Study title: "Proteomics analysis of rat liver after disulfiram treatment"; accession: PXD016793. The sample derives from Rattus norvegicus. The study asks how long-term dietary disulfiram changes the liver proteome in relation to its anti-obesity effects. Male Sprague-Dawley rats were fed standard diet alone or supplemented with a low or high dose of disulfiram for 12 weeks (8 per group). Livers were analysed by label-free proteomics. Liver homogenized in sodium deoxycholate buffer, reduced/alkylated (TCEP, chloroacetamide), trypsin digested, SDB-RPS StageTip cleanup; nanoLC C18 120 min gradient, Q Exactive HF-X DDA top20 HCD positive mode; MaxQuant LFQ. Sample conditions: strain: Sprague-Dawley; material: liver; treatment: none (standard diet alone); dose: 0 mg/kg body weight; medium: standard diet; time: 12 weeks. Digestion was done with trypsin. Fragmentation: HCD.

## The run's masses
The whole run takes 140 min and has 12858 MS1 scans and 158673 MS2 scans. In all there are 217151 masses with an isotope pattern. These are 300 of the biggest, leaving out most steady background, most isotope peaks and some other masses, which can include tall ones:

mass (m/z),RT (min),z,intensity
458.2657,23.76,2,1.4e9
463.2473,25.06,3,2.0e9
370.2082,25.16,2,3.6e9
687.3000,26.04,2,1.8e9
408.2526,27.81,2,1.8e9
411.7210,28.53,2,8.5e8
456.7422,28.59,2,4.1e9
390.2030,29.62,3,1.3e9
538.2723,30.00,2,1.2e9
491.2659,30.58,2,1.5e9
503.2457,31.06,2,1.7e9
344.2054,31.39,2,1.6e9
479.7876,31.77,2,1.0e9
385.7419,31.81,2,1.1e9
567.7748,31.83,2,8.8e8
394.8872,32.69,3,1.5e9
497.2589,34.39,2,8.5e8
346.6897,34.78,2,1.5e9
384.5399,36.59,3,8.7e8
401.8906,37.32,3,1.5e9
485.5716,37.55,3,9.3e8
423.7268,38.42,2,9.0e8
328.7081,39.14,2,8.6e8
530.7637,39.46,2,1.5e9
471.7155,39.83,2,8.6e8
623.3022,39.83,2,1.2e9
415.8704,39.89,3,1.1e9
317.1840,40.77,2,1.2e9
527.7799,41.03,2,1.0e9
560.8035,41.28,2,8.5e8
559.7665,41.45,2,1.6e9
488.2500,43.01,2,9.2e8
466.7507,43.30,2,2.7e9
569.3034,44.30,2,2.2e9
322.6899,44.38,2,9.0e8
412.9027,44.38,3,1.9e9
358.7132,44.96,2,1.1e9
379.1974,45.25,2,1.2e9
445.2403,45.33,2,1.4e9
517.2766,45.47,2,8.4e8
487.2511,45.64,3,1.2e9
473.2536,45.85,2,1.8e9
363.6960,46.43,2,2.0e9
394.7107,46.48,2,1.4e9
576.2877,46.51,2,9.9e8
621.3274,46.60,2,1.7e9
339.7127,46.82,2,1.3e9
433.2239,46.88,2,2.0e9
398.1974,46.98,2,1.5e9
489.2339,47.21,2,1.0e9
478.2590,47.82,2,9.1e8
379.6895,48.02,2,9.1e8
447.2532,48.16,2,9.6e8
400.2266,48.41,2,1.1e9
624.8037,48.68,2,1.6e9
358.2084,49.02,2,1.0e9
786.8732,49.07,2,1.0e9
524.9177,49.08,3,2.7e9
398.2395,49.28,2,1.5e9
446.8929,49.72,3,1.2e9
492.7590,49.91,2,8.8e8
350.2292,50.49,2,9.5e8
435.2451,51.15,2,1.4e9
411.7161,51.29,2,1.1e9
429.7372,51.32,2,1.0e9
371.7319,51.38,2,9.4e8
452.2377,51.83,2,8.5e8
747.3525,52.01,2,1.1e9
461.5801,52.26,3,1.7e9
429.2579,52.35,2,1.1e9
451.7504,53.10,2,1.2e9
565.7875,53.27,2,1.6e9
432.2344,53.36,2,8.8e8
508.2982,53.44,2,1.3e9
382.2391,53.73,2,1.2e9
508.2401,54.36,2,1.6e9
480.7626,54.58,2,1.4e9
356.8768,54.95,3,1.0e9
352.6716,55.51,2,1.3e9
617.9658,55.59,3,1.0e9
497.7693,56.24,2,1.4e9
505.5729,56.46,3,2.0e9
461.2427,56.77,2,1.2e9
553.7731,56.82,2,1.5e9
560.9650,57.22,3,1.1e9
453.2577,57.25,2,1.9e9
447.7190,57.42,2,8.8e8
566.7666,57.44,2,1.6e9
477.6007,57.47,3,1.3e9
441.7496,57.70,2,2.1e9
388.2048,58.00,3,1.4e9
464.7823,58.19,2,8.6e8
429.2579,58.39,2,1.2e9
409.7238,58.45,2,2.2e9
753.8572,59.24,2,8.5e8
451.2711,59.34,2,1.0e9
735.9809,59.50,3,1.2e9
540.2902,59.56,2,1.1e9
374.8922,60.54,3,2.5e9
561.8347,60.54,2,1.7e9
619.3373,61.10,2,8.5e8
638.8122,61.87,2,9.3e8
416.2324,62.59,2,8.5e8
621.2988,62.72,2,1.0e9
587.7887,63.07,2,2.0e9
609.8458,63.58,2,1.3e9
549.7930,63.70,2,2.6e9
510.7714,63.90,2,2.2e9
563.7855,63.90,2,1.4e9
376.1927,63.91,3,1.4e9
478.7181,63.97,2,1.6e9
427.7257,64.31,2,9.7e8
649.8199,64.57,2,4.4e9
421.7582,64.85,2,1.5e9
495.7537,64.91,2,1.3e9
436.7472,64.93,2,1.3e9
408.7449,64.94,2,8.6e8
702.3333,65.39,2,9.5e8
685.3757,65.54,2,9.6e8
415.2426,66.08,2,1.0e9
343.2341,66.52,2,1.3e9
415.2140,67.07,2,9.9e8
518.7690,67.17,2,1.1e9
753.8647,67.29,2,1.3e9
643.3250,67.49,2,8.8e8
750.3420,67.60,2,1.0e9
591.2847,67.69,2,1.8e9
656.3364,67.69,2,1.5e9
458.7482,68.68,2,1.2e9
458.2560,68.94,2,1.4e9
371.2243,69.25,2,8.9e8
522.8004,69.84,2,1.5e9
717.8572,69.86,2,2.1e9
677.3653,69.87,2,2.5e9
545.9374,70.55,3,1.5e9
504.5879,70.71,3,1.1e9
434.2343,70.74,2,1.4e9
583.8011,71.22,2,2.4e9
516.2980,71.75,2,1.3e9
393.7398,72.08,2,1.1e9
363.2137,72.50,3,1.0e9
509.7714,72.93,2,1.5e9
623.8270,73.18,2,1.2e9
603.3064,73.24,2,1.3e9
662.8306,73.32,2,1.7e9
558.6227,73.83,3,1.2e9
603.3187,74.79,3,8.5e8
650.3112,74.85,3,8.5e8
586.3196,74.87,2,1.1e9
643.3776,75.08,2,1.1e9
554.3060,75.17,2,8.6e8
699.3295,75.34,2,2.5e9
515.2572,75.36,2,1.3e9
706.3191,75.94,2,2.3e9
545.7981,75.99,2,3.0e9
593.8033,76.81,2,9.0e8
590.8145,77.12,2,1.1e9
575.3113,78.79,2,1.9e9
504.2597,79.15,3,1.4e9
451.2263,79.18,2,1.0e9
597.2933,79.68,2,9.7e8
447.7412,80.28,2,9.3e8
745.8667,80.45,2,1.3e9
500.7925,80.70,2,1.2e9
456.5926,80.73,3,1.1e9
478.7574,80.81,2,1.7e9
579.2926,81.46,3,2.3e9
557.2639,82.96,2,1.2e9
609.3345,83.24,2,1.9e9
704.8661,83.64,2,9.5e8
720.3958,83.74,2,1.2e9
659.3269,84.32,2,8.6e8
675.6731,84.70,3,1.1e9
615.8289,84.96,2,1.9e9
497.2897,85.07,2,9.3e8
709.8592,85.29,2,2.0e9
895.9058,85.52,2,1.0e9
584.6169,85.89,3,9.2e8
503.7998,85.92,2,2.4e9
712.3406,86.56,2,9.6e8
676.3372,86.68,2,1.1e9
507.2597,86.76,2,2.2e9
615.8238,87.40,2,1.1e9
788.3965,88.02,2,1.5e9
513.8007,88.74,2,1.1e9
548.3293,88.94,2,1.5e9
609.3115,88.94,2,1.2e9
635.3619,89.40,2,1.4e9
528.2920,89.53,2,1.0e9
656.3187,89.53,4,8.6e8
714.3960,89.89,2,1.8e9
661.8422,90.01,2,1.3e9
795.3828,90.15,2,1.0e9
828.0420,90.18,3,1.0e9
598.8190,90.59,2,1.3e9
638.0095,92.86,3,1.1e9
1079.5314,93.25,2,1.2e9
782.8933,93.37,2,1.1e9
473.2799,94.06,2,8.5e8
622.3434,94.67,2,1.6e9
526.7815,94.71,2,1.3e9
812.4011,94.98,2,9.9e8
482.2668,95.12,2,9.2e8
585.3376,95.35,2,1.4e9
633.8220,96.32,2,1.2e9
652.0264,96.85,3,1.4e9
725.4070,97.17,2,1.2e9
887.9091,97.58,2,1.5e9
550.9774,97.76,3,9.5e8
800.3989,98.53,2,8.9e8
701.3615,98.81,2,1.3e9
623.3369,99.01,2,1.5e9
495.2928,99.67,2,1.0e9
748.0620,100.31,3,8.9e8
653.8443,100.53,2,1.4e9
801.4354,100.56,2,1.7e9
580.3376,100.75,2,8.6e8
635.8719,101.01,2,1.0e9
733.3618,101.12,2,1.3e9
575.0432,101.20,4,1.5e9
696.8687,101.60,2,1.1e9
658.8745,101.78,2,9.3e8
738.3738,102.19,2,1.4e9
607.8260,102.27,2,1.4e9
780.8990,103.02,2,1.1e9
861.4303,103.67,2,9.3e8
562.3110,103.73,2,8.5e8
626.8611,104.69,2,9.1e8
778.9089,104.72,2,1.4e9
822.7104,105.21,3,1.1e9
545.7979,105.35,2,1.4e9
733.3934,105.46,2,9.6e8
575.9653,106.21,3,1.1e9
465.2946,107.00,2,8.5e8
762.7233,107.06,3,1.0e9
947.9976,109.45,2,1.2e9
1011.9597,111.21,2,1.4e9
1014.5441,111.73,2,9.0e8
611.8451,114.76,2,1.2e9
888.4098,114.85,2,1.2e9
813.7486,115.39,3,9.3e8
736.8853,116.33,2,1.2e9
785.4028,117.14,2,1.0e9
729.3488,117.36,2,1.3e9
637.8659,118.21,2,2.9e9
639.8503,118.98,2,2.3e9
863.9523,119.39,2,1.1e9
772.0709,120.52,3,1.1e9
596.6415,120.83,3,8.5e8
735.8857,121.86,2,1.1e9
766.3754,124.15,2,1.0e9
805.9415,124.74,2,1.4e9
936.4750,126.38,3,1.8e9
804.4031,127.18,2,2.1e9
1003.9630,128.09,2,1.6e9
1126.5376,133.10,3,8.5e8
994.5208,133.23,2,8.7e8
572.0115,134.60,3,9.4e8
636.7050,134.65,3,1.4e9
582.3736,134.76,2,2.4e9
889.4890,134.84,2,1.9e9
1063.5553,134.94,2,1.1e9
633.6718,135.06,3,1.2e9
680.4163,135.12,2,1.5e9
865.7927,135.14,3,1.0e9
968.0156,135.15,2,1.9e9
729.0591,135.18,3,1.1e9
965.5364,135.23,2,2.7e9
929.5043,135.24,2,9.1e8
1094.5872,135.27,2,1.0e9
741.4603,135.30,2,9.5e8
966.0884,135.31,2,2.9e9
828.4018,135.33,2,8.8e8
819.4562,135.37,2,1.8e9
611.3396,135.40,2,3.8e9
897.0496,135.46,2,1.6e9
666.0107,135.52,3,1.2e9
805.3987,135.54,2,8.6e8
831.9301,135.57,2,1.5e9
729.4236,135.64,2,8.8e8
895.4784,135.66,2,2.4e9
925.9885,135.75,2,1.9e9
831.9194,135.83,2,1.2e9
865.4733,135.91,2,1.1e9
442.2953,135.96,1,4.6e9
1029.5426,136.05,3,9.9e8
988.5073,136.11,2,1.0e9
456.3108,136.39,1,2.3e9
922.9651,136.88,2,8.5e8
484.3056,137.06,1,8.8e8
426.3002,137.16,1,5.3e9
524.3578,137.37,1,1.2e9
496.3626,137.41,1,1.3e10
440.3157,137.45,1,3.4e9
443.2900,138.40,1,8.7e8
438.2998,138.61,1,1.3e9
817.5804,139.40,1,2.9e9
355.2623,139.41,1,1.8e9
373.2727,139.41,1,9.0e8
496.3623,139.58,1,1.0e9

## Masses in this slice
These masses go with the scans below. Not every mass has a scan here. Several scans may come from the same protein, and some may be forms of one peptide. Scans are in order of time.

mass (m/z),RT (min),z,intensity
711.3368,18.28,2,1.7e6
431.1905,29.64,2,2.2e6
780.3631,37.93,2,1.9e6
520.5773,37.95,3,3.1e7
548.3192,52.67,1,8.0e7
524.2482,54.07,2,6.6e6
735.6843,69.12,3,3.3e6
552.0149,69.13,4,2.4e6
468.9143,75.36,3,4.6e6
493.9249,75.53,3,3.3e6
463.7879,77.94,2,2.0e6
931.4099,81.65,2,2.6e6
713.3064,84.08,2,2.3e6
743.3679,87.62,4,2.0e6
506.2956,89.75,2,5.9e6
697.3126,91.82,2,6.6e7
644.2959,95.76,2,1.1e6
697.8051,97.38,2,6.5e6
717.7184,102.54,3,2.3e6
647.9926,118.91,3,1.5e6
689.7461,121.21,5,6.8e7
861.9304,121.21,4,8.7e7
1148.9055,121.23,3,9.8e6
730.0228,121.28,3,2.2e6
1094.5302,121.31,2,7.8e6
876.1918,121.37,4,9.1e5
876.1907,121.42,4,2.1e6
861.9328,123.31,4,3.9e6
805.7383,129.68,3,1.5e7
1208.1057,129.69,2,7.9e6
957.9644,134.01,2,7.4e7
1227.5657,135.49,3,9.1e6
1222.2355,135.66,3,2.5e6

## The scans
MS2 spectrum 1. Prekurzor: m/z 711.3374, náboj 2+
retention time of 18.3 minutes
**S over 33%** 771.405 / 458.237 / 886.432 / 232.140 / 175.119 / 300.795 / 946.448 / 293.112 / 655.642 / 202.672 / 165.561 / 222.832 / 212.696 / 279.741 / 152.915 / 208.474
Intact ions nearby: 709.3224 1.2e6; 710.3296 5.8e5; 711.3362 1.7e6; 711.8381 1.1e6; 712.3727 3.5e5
Top hit: YEDKDGKQPEGR
Posterior probability: 0.99
Matched peaks: 175.119 y1 | 232.140 y2 | 458.237 y4 | 771.405 y7 | 886.432 y8 | 293.112 b2

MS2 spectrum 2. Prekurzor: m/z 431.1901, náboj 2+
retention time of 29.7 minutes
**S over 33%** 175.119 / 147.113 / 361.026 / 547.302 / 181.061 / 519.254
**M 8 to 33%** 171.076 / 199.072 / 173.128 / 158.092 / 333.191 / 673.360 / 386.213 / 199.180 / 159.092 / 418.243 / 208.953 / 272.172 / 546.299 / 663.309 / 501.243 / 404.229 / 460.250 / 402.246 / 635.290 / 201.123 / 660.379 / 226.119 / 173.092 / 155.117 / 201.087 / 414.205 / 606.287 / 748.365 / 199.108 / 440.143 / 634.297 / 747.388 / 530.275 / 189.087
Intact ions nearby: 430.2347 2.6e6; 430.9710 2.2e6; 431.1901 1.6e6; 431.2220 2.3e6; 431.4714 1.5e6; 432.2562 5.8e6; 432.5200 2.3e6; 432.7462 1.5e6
Top hit: (-17.03)-QSGDSAWK
Posterior probability: 0.95
Matched peaks: 147.113 y1 | 333.191 y2 | 404.229 y3 | 606.287 y5 | 663.309 y6 | 199.072 b2 | 181.061 b2-H2O | 440.143 b5-H2O | 171.076 a2 | 159.092 W immonium

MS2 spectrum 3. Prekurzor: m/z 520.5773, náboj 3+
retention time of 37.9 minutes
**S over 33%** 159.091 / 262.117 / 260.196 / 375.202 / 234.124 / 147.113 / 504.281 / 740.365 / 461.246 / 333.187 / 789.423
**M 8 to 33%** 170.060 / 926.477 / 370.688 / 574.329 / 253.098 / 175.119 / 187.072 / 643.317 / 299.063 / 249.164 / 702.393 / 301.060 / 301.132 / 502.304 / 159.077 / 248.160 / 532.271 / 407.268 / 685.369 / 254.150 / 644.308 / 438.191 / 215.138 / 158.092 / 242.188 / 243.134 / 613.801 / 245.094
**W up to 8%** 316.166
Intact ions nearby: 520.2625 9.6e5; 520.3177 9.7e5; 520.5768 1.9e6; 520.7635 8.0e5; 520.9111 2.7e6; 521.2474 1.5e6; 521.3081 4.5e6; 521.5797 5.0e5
Top hit: WM(+15.99)YHHSQLQGTR
Posterior probability: 0.99
Matched peaks: 175.119 y1 | 333.187 y3 | 461.246 y4 | 574.329 y5 | 702.393 y6 | 789.423 y7 | 926.477 y8 | 532.271 y9++ | 613.801 y10++ | 158.092 y1-NH3 | 438.191 YHH internal | 159.091 W immonium

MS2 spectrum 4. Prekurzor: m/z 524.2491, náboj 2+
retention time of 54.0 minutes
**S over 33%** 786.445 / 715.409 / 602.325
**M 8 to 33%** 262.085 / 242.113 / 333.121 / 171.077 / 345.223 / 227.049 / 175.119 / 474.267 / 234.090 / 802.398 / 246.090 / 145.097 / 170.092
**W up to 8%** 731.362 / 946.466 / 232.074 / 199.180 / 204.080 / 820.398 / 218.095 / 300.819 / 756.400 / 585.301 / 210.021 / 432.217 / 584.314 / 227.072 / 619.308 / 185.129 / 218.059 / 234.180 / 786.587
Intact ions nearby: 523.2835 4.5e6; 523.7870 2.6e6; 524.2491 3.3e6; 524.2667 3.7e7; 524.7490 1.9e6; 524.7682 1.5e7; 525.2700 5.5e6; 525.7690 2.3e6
Top hit: NMAALDAADR
Posterior probability: 0.65
Matched peaks: 175.119 y1 | 432.217 y4 | 731.362 y7 | 802.398 y8 | 246.090 b2 | 218.095 a2
Apparently also in the isolation window: TC(+57.02)ALQEGLR [z=2] - 262.085 b2 | 333.121 b3 | 345.223 y3 | 474.267 y4 | 602.325 y5 | 715.409 y6 | 786.445 y7 | 946.466 y8

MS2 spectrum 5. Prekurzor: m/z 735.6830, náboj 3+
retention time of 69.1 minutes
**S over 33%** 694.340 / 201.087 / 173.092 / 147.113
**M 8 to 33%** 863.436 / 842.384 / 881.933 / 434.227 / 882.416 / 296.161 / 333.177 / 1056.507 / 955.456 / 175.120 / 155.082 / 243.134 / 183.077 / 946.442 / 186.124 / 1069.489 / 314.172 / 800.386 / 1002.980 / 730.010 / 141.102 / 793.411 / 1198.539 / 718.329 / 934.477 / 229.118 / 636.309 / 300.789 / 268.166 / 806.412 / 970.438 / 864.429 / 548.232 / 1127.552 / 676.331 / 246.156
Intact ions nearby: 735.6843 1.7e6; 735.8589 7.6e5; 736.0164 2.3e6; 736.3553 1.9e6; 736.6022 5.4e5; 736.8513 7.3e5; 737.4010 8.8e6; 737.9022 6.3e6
Top hit: EALEYKDREDYVPYTGEK
Posterior probability: 0.99
Matched peaks: 147.113 y1 | 333.177 y3 | 434.227 y4 | 694.340 y6 | 793.411 y7 | 800.386 y13++ | 946.442 y15++ | 1002.980 y16++ | 201.087 b2 | 314.172 b3 | 676.331 y6-H2O | 183.077 b2-H2O | 296.161 b3-H2O | 173.092 a2 | 730.010 p-NH3+++ | 243.134 LE internal | 548.232 PYTGE internal

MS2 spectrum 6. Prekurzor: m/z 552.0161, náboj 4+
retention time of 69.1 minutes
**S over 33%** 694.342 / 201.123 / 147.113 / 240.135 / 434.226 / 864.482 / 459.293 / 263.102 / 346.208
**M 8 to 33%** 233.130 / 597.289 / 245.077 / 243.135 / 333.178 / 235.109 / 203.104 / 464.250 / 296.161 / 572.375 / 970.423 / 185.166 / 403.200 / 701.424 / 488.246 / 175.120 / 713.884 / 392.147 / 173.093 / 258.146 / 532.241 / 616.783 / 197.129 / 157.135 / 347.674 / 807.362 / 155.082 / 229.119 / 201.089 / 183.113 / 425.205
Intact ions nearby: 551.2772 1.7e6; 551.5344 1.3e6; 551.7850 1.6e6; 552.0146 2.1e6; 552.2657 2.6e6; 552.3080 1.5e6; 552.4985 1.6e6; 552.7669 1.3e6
The same neutral mass as scan 5, at another charge and at about the same time. Shared peaks include that scan's b2, y1, y3, y4 and y6.
Top hit: EALEYKDREDYVPYTGEK
Posterior probability: 0.90
Matched peaks: 147.113 y1 | 333.178 y3 | 434.226 y4 | 597.289 y5 | 694.342 y6 | 347.674 y6++ | 201.089 b2 | 425.205 b7++ | 258.146 y2-H2O | 296.161 b3-H2O | 616.783 b10-NH3++ | 173.093 a2

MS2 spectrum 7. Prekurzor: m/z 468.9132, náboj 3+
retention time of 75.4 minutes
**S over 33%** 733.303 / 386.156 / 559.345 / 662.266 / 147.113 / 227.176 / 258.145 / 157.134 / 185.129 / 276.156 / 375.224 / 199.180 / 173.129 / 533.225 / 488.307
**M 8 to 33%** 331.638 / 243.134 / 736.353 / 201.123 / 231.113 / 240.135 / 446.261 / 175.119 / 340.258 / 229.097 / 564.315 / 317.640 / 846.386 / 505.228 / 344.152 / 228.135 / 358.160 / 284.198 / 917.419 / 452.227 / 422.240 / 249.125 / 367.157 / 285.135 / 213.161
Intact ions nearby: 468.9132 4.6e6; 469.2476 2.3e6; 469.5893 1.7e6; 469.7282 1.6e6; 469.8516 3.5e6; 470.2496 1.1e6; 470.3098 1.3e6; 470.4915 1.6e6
Top hit: (-18.01)-EHHFEAIALVEK
Posterior probability: 0.70
Matched peaks: 147.113 y1 | 276.156 y2 | 375.224 y3 | 488.307 y4 | 559.345 y5 | 386.156 b3 | 533.225 b4 | 662.266 b5 | 331.638 b5++ | 733.303 b6 | 367.157 b6++ | 846.386 b7 | 917.419 b8 | 258.145 y2-H2O | 358.160 a3 | 505.228 a4 | 157.134 AI-CO internal | 185.129 AI internal | 213.161 LV internal | 284.198 ALV internal | 285.135 HF internal

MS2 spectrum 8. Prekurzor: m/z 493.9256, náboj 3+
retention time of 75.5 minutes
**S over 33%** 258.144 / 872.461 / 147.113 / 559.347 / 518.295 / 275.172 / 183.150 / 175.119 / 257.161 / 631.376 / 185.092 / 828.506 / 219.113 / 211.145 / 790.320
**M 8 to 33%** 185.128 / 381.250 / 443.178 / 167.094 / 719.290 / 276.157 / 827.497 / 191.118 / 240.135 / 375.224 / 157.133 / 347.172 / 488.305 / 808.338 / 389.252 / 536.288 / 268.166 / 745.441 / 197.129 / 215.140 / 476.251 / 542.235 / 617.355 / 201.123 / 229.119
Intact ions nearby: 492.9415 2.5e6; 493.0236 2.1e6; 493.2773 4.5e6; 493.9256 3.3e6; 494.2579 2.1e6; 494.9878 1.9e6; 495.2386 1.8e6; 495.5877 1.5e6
Top hit: EHH(+57.02)FEAIALVEK
Posterior probability: 0.35
Also possible: EH(+57.02)HFEAIALVEK, probability 0.35
Positional isomers that this scan does not fully resolve.
Matched peaks, assuming the first: 147.113 y1 | 276.157 y2 | 375.224 y3 | 488.305 y4 | 559.347 y5 | 808.338 b6 | 258.144 y2-H2O | 443.178 b3-H2O | 719.290 b5-H2O | 790.320 b6-H2O | 542.235 H(+57.02)FEA internal

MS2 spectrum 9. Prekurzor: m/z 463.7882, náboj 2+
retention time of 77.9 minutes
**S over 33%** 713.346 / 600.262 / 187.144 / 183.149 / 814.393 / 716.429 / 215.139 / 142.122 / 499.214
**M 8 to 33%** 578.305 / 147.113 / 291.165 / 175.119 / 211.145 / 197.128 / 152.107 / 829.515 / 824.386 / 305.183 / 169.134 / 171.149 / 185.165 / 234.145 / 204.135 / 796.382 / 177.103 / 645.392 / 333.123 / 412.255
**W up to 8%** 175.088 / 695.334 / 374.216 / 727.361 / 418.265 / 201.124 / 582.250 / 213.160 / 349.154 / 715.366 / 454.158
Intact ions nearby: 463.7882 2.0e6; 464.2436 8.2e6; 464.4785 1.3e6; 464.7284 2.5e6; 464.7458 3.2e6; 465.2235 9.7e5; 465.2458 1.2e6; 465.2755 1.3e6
Top hit: PLAGGLLTGK
Posterior probability: 0.99
Matched peaks: 147.113 y1 | 204.135 y2 | 305.183 y3 | 418.265 y4 | 645.392 y7 | 716.429 y8 | 829.515 y9 | 211.145 b2 | 183.149 a2

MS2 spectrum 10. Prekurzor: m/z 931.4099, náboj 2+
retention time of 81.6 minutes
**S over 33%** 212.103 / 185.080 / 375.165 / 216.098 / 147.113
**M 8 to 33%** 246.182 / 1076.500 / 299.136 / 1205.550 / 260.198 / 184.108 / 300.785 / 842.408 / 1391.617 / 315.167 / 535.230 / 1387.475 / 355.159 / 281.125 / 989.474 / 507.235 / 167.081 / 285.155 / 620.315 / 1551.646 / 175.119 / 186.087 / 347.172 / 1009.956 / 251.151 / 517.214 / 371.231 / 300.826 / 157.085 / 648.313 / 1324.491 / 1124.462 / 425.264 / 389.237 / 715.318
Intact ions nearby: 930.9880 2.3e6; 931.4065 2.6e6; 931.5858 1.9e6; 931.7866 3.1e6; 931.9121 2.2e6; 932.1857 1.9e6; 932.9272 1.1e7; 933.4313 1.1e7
Top hit: not identified

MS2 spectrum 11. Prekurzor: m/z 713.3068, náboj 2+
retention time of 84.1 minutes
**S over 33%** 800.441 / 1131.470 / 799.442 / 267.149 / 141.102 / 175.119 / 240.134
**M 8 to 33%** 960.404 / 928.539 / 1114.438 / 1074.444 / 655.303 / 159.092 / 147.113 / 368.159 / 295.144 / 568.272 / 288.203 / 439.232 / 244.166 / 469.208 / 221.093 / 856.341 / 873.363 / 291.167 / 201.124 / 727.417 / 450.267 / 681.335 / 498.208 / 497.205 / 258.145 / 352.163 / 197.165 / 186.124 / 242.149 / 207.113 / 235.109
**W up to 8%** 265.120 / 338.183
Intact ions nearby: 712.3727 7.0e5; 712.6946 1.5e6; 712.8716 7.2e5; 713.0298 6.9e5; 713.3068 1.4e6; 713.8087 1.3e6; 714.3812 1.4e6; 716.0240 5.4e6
Top hit: FFGNSW(+31.99)SETYR
Posterior probability: 0.90
Matched peaks: 175.119 y1 | 338.183 y2 | 439.232 y3 | 568.272 y4 | 655.303 y5 | 873.363 y6 | 960.404 y7 | 1074.444 y8 | 1131.470 y9 | 295.144 b2 | 352.163 b3 | 856.341 y6-NH3 | 1114.438 y9-NH3 | 267.149 a2 | 265.120 TY internal | 159.092 W immonium

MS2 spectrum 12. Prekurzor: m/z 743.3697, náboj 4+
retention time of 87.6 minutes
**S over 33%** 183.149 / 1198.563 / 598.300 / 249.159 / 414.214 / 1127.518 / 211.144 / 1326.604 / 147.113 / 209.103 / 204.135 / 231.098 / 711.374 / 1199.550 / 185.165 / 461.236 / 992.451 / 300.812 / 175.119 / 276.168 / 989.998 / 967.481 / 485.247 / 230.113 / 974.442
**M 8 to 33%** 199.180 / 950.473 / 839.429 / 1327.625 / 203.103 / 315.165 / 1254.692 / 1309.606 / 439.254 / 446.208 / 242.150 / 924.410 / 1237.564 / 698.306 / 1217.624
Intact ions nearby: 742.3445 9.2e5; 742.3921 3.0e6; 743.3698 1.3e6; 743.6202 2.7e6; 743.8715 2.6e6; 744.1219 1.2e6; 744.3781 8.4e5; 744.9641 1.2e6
Top hit: YLHAPDHGTPIVETLQAC(+57.02)QQLHQEGK
Posterior probability: 0.99
Matched peaks: 147.113 y1 | 204.135 y2 | 461.236 y4 | 598.300 y5 | 711.374 y6 | 839.429 y7 | 967.481 y8 | 1127.518 y9 | 1198.563 y10 | 1326.604 y11 | 989.998 y17++ | 414.214 b3 | 485.247 b4 | 446.208 b8++ | 992.451 b9 | 315.165 y3-H2O | 950.473 y8-NH3 | 1309.606 y11-NH3 | 974.442 b9-H2O | 249.159 a2 | 183.149 PI-CO internal | 203.103 ET-CO internal | 209.103 HA internal | 211.144 PI internal | 231.098 ET internal | 242.150 LQ internal | 439.254 PIVE internal

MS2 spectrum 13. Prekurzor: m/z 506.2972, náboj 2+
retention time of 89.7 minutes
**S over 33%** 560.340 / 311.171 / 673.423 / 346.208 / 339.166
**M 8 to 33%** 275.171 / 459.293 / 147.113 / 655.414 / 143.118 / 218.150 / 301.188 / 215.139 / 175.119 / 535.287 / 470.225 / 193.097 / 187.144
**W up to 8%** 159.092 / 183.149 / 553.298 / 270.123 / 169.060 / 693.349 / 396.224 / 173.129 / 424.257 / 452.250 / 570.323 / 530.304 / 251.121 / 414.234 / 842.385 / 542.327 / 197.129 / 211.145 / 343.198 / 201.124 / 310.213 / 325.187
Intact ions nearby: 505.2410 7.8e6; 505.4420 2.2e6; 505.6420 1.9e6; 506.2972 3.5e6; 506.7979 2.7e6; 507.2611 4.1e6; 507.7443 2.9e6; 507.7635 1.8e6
Top hit: (-18.01)-EGGLLTLAGAK
Posterior probability: 0.75
Matched peaks: 147.113 y1 | 218.150 y2 | 275.171 y3 | 346.208 y4 | 459.293 y5 | 560.340 y6 | 673.423 y7 | 169.060 b2 | 339.166 b4 | 452.250 b5 | 553.298 b6 | 201.124 y2-NH3 | 542.327 y6-H2O | 655.414 y7-H2O | 535.287 b6-H2O | 311.171 a4 | 424.257 a5 | 187.144 LT-CO internal | 197.129 LT-H2O internal | 215.139 LT internal | 343.198 TLAG internal

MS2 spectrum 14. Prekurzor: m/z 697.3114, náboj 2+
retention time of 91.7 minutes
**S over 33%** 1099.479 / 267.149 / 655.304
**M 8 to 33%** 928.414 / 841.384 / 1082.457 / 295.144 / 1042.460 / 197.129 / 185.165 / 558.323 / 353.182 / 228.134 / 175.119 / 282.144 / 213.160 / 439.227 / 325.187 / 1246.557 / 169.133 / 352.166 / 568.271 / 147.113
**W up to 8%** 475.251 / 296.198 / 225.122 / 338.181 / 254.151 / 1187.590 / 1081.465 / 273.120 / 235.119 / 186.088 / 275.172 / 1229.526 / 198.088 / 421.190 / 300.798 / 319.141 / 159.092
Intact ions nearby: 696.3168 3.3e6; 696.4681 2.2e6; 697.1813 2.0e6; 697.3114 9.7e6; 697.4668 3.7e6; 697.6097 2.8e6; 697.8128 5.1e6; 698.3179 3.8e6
Against scan 11, this peptide measures about 31.99 Da lighter. Recurring here: that scan's b2, b3, y1, y2, y3, y4 and y5. Moved by the same mass: scan 11's y6 to 841.384, y7 to 928.414, y8 to 1042.460, y9 to 1099.479.
Top hit: FFGNSWSETYR
Posterior probability: 0.99
Matched peaks: 175.119 y1 | 338.181 y2 | 439.227 y3 | 568.271 y4 | 655.304 y5 | 841.384 y6 | 421.190 y6++ | 928.414 y7 | 1042.460 y8 | 1099.479 y9 | 1246.557 y10 | 295.144 b2 | 352.166 b3 | 1081.465 y9-H2O | 1082.457 y9-NH3 | 1229.526 y10-NH3 | 267.149 a2 | 319.141 FGN internal | 159.092 W immonium

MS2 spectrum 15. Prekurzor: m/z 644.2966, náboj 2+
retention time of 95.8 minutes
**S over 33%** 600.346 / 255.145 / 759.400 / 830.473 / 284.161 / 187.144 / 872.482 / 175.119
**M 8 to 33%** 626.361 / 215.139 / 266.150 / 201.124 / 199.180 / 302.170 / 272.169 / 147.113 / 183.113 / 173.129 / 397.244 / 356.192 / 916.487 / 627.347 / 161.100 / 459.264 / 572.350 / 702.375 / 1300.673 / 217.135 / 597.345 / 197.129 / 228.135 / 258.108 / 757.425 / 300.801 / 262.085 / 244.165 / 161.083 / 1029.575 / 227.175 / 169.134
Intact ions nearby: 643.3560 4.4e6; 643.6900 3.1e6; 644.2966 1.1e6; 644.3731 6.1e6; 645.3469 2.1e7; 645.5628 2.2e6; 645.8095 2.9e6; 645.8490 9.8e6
Top hit: no reliable match

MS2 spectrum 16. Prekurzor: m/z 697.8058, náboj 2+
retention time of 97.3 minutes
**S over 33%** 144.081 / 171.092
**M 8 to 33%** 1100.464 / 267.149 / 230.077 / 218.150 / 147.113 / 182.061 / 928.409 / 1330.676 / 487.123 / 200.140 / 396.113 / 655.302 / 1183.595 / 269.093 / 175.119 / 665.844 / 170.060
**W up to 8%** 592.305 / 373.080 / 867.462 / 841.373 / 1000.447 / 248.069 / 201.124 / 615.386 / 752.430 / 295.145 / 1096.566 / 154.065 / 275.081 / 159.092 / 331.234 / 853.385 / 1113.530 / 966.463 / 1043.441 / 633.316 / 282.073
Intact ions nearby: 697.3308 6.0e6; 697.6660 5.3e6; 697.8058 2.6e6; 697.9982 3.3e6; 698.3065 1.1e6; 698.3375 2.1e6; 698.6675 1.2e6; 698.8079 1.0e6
Relative to scan 14, this peptide measures about 0.99 Da heavier. The peaks in common include scan 14's b2, y1, y5, y6 and y7. Shifted by that mass: scan 14's y8 to 1043.441, y9 to 1100.464.
Top hit: FFGN(+0.98)SWSETYR
Posterior probability: 0.99
Matched peaks: 175.119 y1 | 655.302 y5 | 841.373 y6 | 928.409 y7 | 1043.441 y8 | 1100.464 y9 | 295.145 b2 | 267.149 a2 | 159.092 W immonium

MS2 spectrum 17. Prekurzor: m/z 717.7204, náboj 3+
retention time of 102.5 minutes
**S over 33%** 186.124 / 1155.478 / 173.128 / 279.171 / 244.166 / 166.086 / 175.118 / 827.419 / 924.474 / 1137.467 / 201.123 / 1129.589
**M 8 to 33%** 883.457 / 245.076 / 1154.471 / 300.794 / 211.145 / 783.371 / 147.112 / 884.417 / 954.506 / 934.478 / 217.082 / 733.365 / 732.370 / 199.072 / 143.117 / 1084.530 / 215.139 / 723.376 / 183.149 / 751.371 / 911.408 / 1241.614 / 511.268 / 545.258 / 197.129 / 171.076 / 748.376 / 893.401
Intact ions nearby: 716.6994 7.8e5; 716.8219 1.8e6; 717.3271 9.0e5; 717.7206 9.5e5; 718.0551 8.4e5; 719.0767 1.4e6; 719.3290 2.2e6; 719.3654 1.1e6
Top hit: not identified

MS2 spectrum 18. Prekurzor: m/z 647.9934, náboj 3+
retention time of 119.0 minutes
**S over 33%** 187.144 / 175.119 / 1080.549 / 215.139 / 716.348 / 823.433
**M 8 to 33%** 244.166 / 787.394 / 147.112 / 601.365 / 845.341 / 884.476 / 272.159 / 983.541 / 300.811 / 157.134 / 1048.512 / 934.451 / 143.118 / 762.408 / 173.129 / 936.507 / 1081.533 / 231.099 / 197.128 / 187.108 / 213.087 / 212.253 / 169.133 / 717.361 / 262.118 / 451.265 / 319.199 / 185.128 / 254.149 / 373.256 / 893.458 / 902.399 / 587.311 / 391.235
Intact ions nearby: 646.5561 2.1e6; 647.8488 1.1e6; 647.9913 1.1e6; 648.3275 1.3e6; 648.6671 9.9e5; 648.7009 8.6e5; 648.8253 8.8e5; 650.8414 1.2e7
Top hit: no peptide assigned

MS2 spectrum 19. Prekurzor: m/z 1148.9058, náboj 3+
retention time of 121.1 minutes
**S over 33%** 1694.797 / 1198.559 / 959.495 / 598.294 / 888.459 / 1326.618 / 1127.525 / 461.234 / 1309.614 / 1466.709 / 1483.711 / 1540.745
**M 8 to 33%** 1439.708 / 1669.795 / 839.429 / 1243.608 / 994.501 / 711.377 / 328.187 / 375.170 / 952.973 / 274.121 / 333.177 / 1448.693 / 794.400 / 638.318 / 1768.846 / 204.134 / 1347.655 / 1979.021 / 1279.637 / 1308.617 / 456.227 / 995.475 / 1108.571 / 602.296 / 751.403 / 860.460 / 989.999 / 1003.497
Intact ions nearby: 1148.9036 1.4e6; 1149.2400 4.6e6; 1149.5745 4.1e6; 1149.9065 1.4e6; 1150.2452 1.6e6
Against scan 12, this peptide measures about 474.25 Da heavier. The peaks in common include scan 12's y4, y5, y6, y7, y9, y10, y11 and y17++. Moved by the same mass: scan 12's b3 to 888.459 (b7 here), b4 to 959.495 (b8 here), b9 to 1466.709 (b13 here).
Top hit: VDLFYLHAPDHGTPIVETLQAC(+57.02)QQLHQEGK
Posterior probability: 0.99
Matched peaks: 204.134 y2 | 333.177 y3 | 461.234 y4 | 598.294 y5 | 711.377 y6 | 839.429 y7 | 1127.525 y9 | 1198.559 y10 | 1326.618 y11 | 1439.708 y12 | 1540.745 y13 | 1669.795 y14 | 1768.846 y15 | 1979.021 y17 | 989.999 y17++ | 1243.608 y22++ | 1347.655 y24++ | 328.187 b3 | 638.318 b5 | 751.403 b6 | 888.459 b7 | 959.495 b8 | 1466.709 b13 | 952.973 b17++ | 1003.497 b18++ | 1448.693 b13-H2O | 994.501 b18-H2O++ | 860.460 a7

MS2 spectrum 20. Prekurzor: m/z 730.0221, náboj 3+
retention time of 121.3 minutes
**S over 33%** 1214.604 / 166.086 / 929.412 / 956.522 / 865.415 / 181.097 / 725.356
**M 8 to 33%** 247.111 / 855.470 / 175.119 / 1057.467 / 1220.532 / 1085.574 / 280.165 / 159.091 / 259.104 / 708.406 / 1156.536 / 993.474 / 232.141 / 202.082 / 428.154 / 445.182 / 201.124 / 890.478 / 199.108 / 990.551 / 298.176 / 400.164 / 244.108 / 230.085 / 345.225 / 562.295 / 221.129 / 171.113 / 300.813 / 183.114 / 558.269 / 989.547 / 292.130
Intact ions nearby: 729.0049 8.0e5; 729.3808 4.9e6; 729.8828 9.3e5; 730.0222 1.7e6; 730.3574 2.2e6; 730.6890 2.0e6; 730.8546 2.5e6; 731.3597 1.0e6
Top hit: SNGWILPTVYQGM(+15.99)YNATTR
Posterior probability: 0.99
Matched peaks: 175.119 y1 | 562.295 y5 | 725.356 y6 | 929.412 y8 | 1057.467 y9 | 1220.532 y10 | 202.082 b2 | 259.104 b3 | 445.182 b4 | 558.269 b5 | 865.415 y8-CH4SO | 993.474 y9-CH4SO | 1156.536 y10-CH4SO | 428.154 b4-NH3 | 280.165 PTV-H2O internal | 298.176 PTV internal | 159.091 W immonium
Apparently also in the isolation window: VM(+15.99)EETFSYLLGR [z=2] - 232.141 y2 | 247.111 b2 | 345.225 y3 | 708.406 y6 | 855.470 y7 | 956.522 y8 | 1214.604 y10

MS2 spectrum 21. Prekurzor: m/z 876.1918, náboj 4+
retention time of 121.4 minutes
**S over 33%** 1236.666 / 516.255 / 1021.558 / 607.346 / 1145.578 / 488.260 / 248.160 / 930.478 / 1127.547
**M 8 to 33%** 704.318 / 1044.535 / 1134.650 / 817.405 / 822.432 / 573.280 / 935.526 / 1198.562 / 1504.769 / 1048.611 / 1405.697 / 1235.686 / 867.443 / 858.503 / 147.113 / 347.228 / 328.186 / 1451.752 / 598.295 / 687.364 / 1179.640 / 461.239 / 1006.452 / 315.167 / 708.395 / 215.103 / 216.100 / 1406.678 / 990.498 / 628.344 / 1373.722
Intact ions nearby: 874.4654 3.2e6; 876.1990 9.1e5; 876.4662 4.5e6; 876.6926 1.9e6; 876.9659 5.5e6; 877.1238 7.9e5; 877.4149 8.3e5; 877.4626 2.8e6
Top hit: VDLFYLH(+57.02)APDHGTPIVETLQAC(+57.02)QQLHQEGK
Posterior probability: 0.20
Also possible: VDLFYLHAPDH(+57.02)GTPIVETLQAC(+57.02)QQLHQEGK, probability 0.20
Positional isomers that this scan does not fully resolve.
Matched peaks, assuming the first: 147.113 y1 | 461.239 y4 | 598.295 y5 | 1198.562 y10 | 215.103 b2 | 328.186 b3 | 867.443 b15++ | 315.167 y3-H2O

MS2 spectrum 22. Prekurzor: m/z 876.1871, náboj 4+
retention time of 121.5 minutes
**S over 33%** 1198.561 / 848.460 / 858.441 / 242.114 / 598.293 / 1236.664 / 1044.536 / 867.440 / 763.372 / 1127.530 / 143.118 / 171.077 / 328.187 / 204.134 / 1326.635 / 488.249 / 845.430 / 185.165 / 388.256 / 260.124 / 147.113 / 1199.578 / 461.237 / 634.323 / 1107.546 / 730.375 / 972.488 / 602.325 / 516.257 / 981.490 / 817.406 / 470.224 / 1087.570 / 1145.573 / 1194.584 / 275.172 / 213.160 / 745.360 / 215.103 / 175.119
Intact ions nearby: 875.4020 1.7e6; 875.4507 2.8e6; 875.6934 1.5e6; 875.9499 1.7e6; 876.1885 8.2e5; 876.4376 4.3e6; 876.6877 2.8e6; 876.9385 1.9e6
Top hit: VDLFYLH(+57.02)APDHGTPIVETLQAC(+57.02)QQLHQEGK
Posterior probability: 0.20
Also possible: VDLFYLHAPDH(+57.02)GTPIVETLQAC(+57.02)QQLHQEGK, probability 0.20
Positional isomers that this scan does not fully resolve.
Matched peaks, assuming the first: 147.113 y1 | 204.134 y2 | 461.237 y4 | 598.293 y5 | 1127.530 y9 | 1198.561 y10 | 1326.635 y11 | 215.103 b2 | 328.187 b3 | 867.440 b15++ | 981.490 b17++ | 858.441 b15-H2O++ | 972.488 b17-H2O++

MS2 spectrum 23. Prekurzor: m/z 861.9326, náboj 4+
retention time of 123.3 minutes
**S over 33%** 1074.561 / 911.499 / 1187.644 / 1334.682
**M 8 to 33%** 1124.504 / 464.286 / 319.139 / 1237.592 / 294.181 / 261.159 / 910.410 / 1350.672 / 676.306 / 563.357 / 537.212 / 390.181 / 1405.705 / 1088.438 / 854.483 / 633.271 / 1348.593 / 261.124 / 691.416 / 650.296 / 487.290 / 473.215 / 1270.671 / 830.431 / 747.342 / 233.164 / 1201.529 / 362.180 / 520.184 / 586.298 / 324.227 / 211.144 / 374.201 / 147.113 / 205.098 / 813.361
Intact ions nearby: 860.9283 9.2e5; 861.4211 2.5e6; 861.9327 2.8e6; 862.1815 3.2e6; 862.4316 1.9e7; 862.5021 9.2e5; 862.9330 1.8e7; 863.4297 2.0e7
Top hit: VDLFYLHAPDHGTPIVETLQAC(+57.02)QQLHQEGK
Posterior probability: 0.60
Matched peaks: 147.113 y1 | 586.298 b10++

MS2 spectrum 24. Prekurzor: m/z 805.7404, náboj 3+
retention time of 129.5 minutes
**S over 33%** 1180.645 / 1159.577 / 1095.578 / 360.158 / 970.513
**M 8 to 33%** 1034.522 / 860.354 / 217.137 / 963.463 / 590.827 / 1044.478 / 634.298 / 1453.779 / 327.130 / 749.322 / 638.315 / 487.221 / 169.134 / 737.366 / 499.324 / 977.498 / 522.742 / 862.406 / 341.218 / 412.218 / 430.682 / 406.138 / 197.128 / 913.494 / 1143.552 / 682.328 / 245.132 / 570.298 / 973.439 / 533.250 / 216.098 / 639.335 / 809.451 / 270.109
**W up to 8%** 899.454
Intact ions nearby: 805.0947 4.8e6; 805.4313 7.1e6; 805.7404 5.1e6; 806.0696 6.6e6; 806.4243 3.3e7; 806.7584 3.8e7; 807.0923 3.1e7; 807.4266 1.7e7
Top hit: NSGM(+15.99)PSGAAAIAVLPVTLDTPM(+15.99)NR
Posterior probability: 0.99
Matched peaks: 533.250 y4 | 634.298 y5 | 749.322 y6 | 862.406 y7 | 963.463 y8 | 1159.577 y10 | 913.494 y18++ | 406.138 b4 | 860.354 b10 | 973.439 b11 | 1044.478 b12 | 1143.552 b13 | 570.298 y5-CH4SO | 899.454 y8-CH4SO | 1095.578 y10-CH4SO | 216.098 SGA internal
Apparently also in the isolation window: MLDLYSQISSVPIGYNHPALAK [z=3] - 245.132 b2 | 360.158 b3 | 499.324 y5 | 970.513 y9 | 1180.645 y11 | 1453.779 y14

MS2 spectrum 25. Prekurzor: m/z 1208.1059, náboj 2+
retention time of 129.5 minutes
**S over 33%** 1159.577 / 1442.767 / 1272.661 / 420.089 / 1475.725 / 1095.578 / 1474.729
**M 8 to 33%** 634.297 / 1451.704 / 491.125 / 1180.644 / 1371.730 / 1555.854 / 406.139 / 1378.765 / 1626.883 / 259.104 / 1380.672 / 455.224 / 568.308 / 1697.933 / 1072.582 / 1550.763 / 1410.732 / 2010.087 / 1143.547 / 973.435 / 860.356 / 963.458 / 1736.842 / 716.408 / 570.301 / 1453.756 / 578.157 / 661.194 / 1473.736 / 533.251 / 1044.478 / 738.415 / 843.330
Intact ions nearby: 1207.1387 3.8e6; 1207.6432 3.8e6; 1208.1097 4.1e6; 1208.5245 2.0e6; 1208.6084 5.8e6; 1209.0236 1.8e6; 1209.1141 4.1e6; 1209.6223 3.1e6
Same neutral mass as scan 24, at another charge and at about the same time. Recurring here: scan 24's b10, b11, b12, b13, y4, y5, y8 and y10.
Top hit: NSGM(+15.99)PSGAAAIAVLPVTLDTPM(+15.99)NR
Posterior probability: 0.99
Matched peaks: 533.251 y4 | 634.297 y5 | 963.458 y8 | 1159.577 y10 | 1272.661 y11 | 1371.730 y12 | 1442.767 y13 | 1555.854 y14 | 1626.883 y15 | 1697.933 y16 | 259.104 b3 | 406.139 b4 | 860.356 b10 | 973.435 b11 | 1044.478 b12 | 1143.547 b13 | 570.301 y5-CH4SO | 1095.578 y10-CH4SO | 1378.765 y13-CH4SO | 843.330 b10-NH3 | 455.224 PSGAAA internal

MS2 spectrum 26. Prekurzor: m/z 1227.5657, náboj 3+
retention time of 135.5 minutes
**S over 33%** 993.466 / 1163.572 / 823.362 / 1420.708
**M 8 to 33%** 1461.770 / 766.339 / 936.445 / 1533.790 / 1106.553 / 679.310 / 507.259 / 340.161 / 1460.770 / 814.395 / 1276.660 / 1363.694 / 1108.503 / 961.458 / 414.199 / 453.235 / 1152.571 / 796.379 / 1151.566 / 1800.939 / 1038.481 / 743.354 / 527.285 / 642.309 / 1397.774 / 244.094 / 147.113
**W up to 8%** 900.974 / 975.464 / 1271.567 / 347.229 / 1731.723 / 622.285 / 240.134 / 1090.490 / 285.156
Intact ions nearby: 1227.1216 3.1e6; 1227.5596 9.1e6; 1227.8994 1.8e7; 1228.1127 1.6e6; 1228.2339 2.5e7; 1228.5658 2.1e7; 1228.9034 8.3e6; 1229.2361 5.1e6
Top hit: GLNELDTAFM(+15.99)YC(+57.02)DGQSESILGSLGLGLGSGDC(+57.02)TVK
Posterior probability: 0.99
Matched peaks: 147.113 y1 | 347.229 y3 | 507.259 y4 | 622.285 y5 | 679.310 y6 | 340.161 y6++ | 766.339 y7 | 823.362 y8 | 936.445 y9 | 993.466 y10 | 1106.553 y11 | 1163.572 y12 | 1276.660 y13 | 1363.694 y14 | 1420.708 y15 | 1533.790 y16 | 285.156 b3 | 414.199 b4 | 527.285 b5 | 642.309 b6 | 743.354 b7 | 814.395 b8 | 961.458 b9 | 1108.503 b10 | 1271.567 b11 | 1731.723 b15 | 975.464 y10-H2O | 796.379 b8-H2O | 1090.490 b10-H2O | 244.094 NE internal

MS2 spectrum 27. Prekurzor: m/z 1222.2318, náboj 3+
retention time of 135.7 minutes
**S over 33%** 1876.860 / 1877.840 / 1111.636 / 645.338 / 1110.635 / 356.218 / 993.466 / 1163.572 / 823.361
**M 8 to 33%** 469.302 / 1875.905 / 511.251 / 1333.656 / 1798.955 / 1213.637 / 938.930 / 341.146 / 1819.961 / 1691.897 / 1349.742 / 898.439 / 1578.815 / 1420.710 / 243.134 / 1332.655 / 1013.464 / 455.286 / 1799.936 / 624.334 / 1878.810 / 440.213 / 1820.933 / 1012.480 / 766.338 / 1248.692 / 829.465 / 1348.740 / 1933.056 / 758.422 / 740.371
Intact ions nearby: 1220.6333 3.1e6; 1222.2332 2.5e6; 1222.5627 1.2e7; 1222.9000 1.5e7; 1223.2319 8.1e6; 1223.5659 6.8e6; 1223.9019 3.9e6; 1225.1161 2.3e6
Compared with scan 26, this peptide measures about 16.00 Da lighter. The peaks in common include that scan's y7, y8, y10, y12 and y15.
Top hit: GLNELDTAFMYC(+57.02)DGQSESILGSLGLGLGSGDC(+57.02)TVK
Posterior probability: 0.60
Matched peaks: 766.338 y7 | 823.361 y8 | 993.466 y10 | 1163.572 y12 | 1420.710 y15
Apparently also in the isolation window: EILLVPGNSFFVDNSAPSSFFR [z=2] - 243.134 b2 | 356.218 b3 | 469.302 b4 | 740.371 y6 | 898.439 y8 | 1012.480 y9

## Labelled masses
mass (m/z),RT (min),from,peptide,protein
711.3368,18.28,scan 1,YEDKDGKQPEGR,Akr7a2
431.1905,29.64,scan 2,(-17.03)-QSGDSAWK,Ttn
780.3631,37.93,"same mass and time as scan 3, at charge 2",WM(+15.99)YHHSQLQGTR,Akr7a2
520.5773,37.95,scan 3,WM(+15.99)YHHSQLQGTR,Akr7a2
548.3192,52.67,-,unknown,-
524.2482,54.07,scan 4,NMAALDAADR (uncertain),"Cdipt, if the peptide is right"
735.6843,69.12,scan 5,EALEYKDREDYVPYTGEK,Tmod3
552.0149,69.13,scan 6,EALEYKDREDYVPYTGEK,Tmod3
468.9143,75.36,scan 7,(-18.01)-EHHFEAIALVEK (uncertain),"Akr7a2, if the peptide is right"
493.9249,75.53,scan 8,EHH(+57.02)FEAIALVEK (only a guess),"Akr7a2, if the peptide is right"
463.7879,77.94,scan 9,PLAGGLLTGK,Akr7a2
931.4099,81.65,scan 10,unknown,-
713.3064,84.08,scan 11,FFGNSW(+31.99)SETYR,Akr7a2
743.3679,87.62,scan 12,YLHAPDHGTPIVETLQAC(+57.02)QQLHQEGK,Akr7a2
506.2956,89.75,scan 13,(-18.01)-EGGLLTLAGAK (uncertain),"Qdpr, if the peptide is right"
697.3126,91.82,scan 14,FFGNSWSETYR,Akr7a2
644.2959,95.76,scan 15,unknown,-
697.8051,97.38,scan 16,FFGN(+0.98)SWSETYR,Akr7a2
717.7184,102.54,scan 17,unknown,-
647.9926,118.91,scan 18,unknown,-
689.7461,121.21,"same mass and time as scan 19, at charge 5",VDLFYLHAPDHGTPIVETLQAC(+57.02)QQLHQEGK,Akr7a2
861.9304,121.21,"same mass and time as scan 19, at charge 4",VDLFYLHAPDHGTPIVETLQAC(+57.02)QQLHQEGK,Akr7a2
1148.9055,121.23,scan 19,VDLFYLHAPDHGTPIVETLQAC(+57.02)QQLHQEGK,Akr7a2
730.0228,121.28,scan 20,SNGWILPTVYQGM(+15.99)YNATTR,Akr7a2
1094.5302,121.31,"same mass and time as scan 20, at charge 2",SNGWILPTVYQGM(+15.99)YNATTR,Akr7a2
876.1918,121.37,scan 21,VDLFYLH(+57.02)APDHGTPIVETLQAC(+57.02)QQLHQEGK (only a guess),"Akr7a2, if the peptide is right"
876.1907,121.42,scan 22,VDLFYLH(+57.02)APDHGTPIVETLQAC(+57.02)QQLHQEGK (only a guess),"Akr7a2, if the peptide is right"
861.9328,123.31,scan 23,VDLFYLHAPDHGTPIVETLQAC(+57.02)QQLHQEGK (uncertain),"Akr7a2, if the peptide is right"
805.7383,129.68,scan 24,NSGM(+15.99)PSGAAAIAVLPVTLDTPM(+15.99)NR,Qdpr
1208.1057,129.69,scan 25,NSGM(+15.99)PSGAAAIAVLPVTLDTPM(+15.99)NR,Qdpr
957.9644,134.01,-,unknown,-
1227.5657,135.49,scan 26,GLNELDTAFM(+15.99)YC(+57.02)DGQSESILGSLGLGLGSGDC(+57.02)TVK,Akr7a2
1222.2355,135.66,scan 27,GLNELDTAFMYC(+57.02)DGQSESILGSLGLGLGSGDC(+57.02)TVK (uncertain),"Akr7a2, if the peptide is right"

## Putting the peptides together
- Scans 1, 3, 9, 11, 12, 14, 16, 19, 20 and 26: 8 peptides of Aflatoxin B1 aldehyde reductase member 2 (Akr7a2, Q8CG45). These scans cover residues 75-109, 143-172, 195-213, 235-244, 247-269 and 306-317 of its 367 residues. Scans 7, 8, 21, 22, 23 and 27 may belong here too.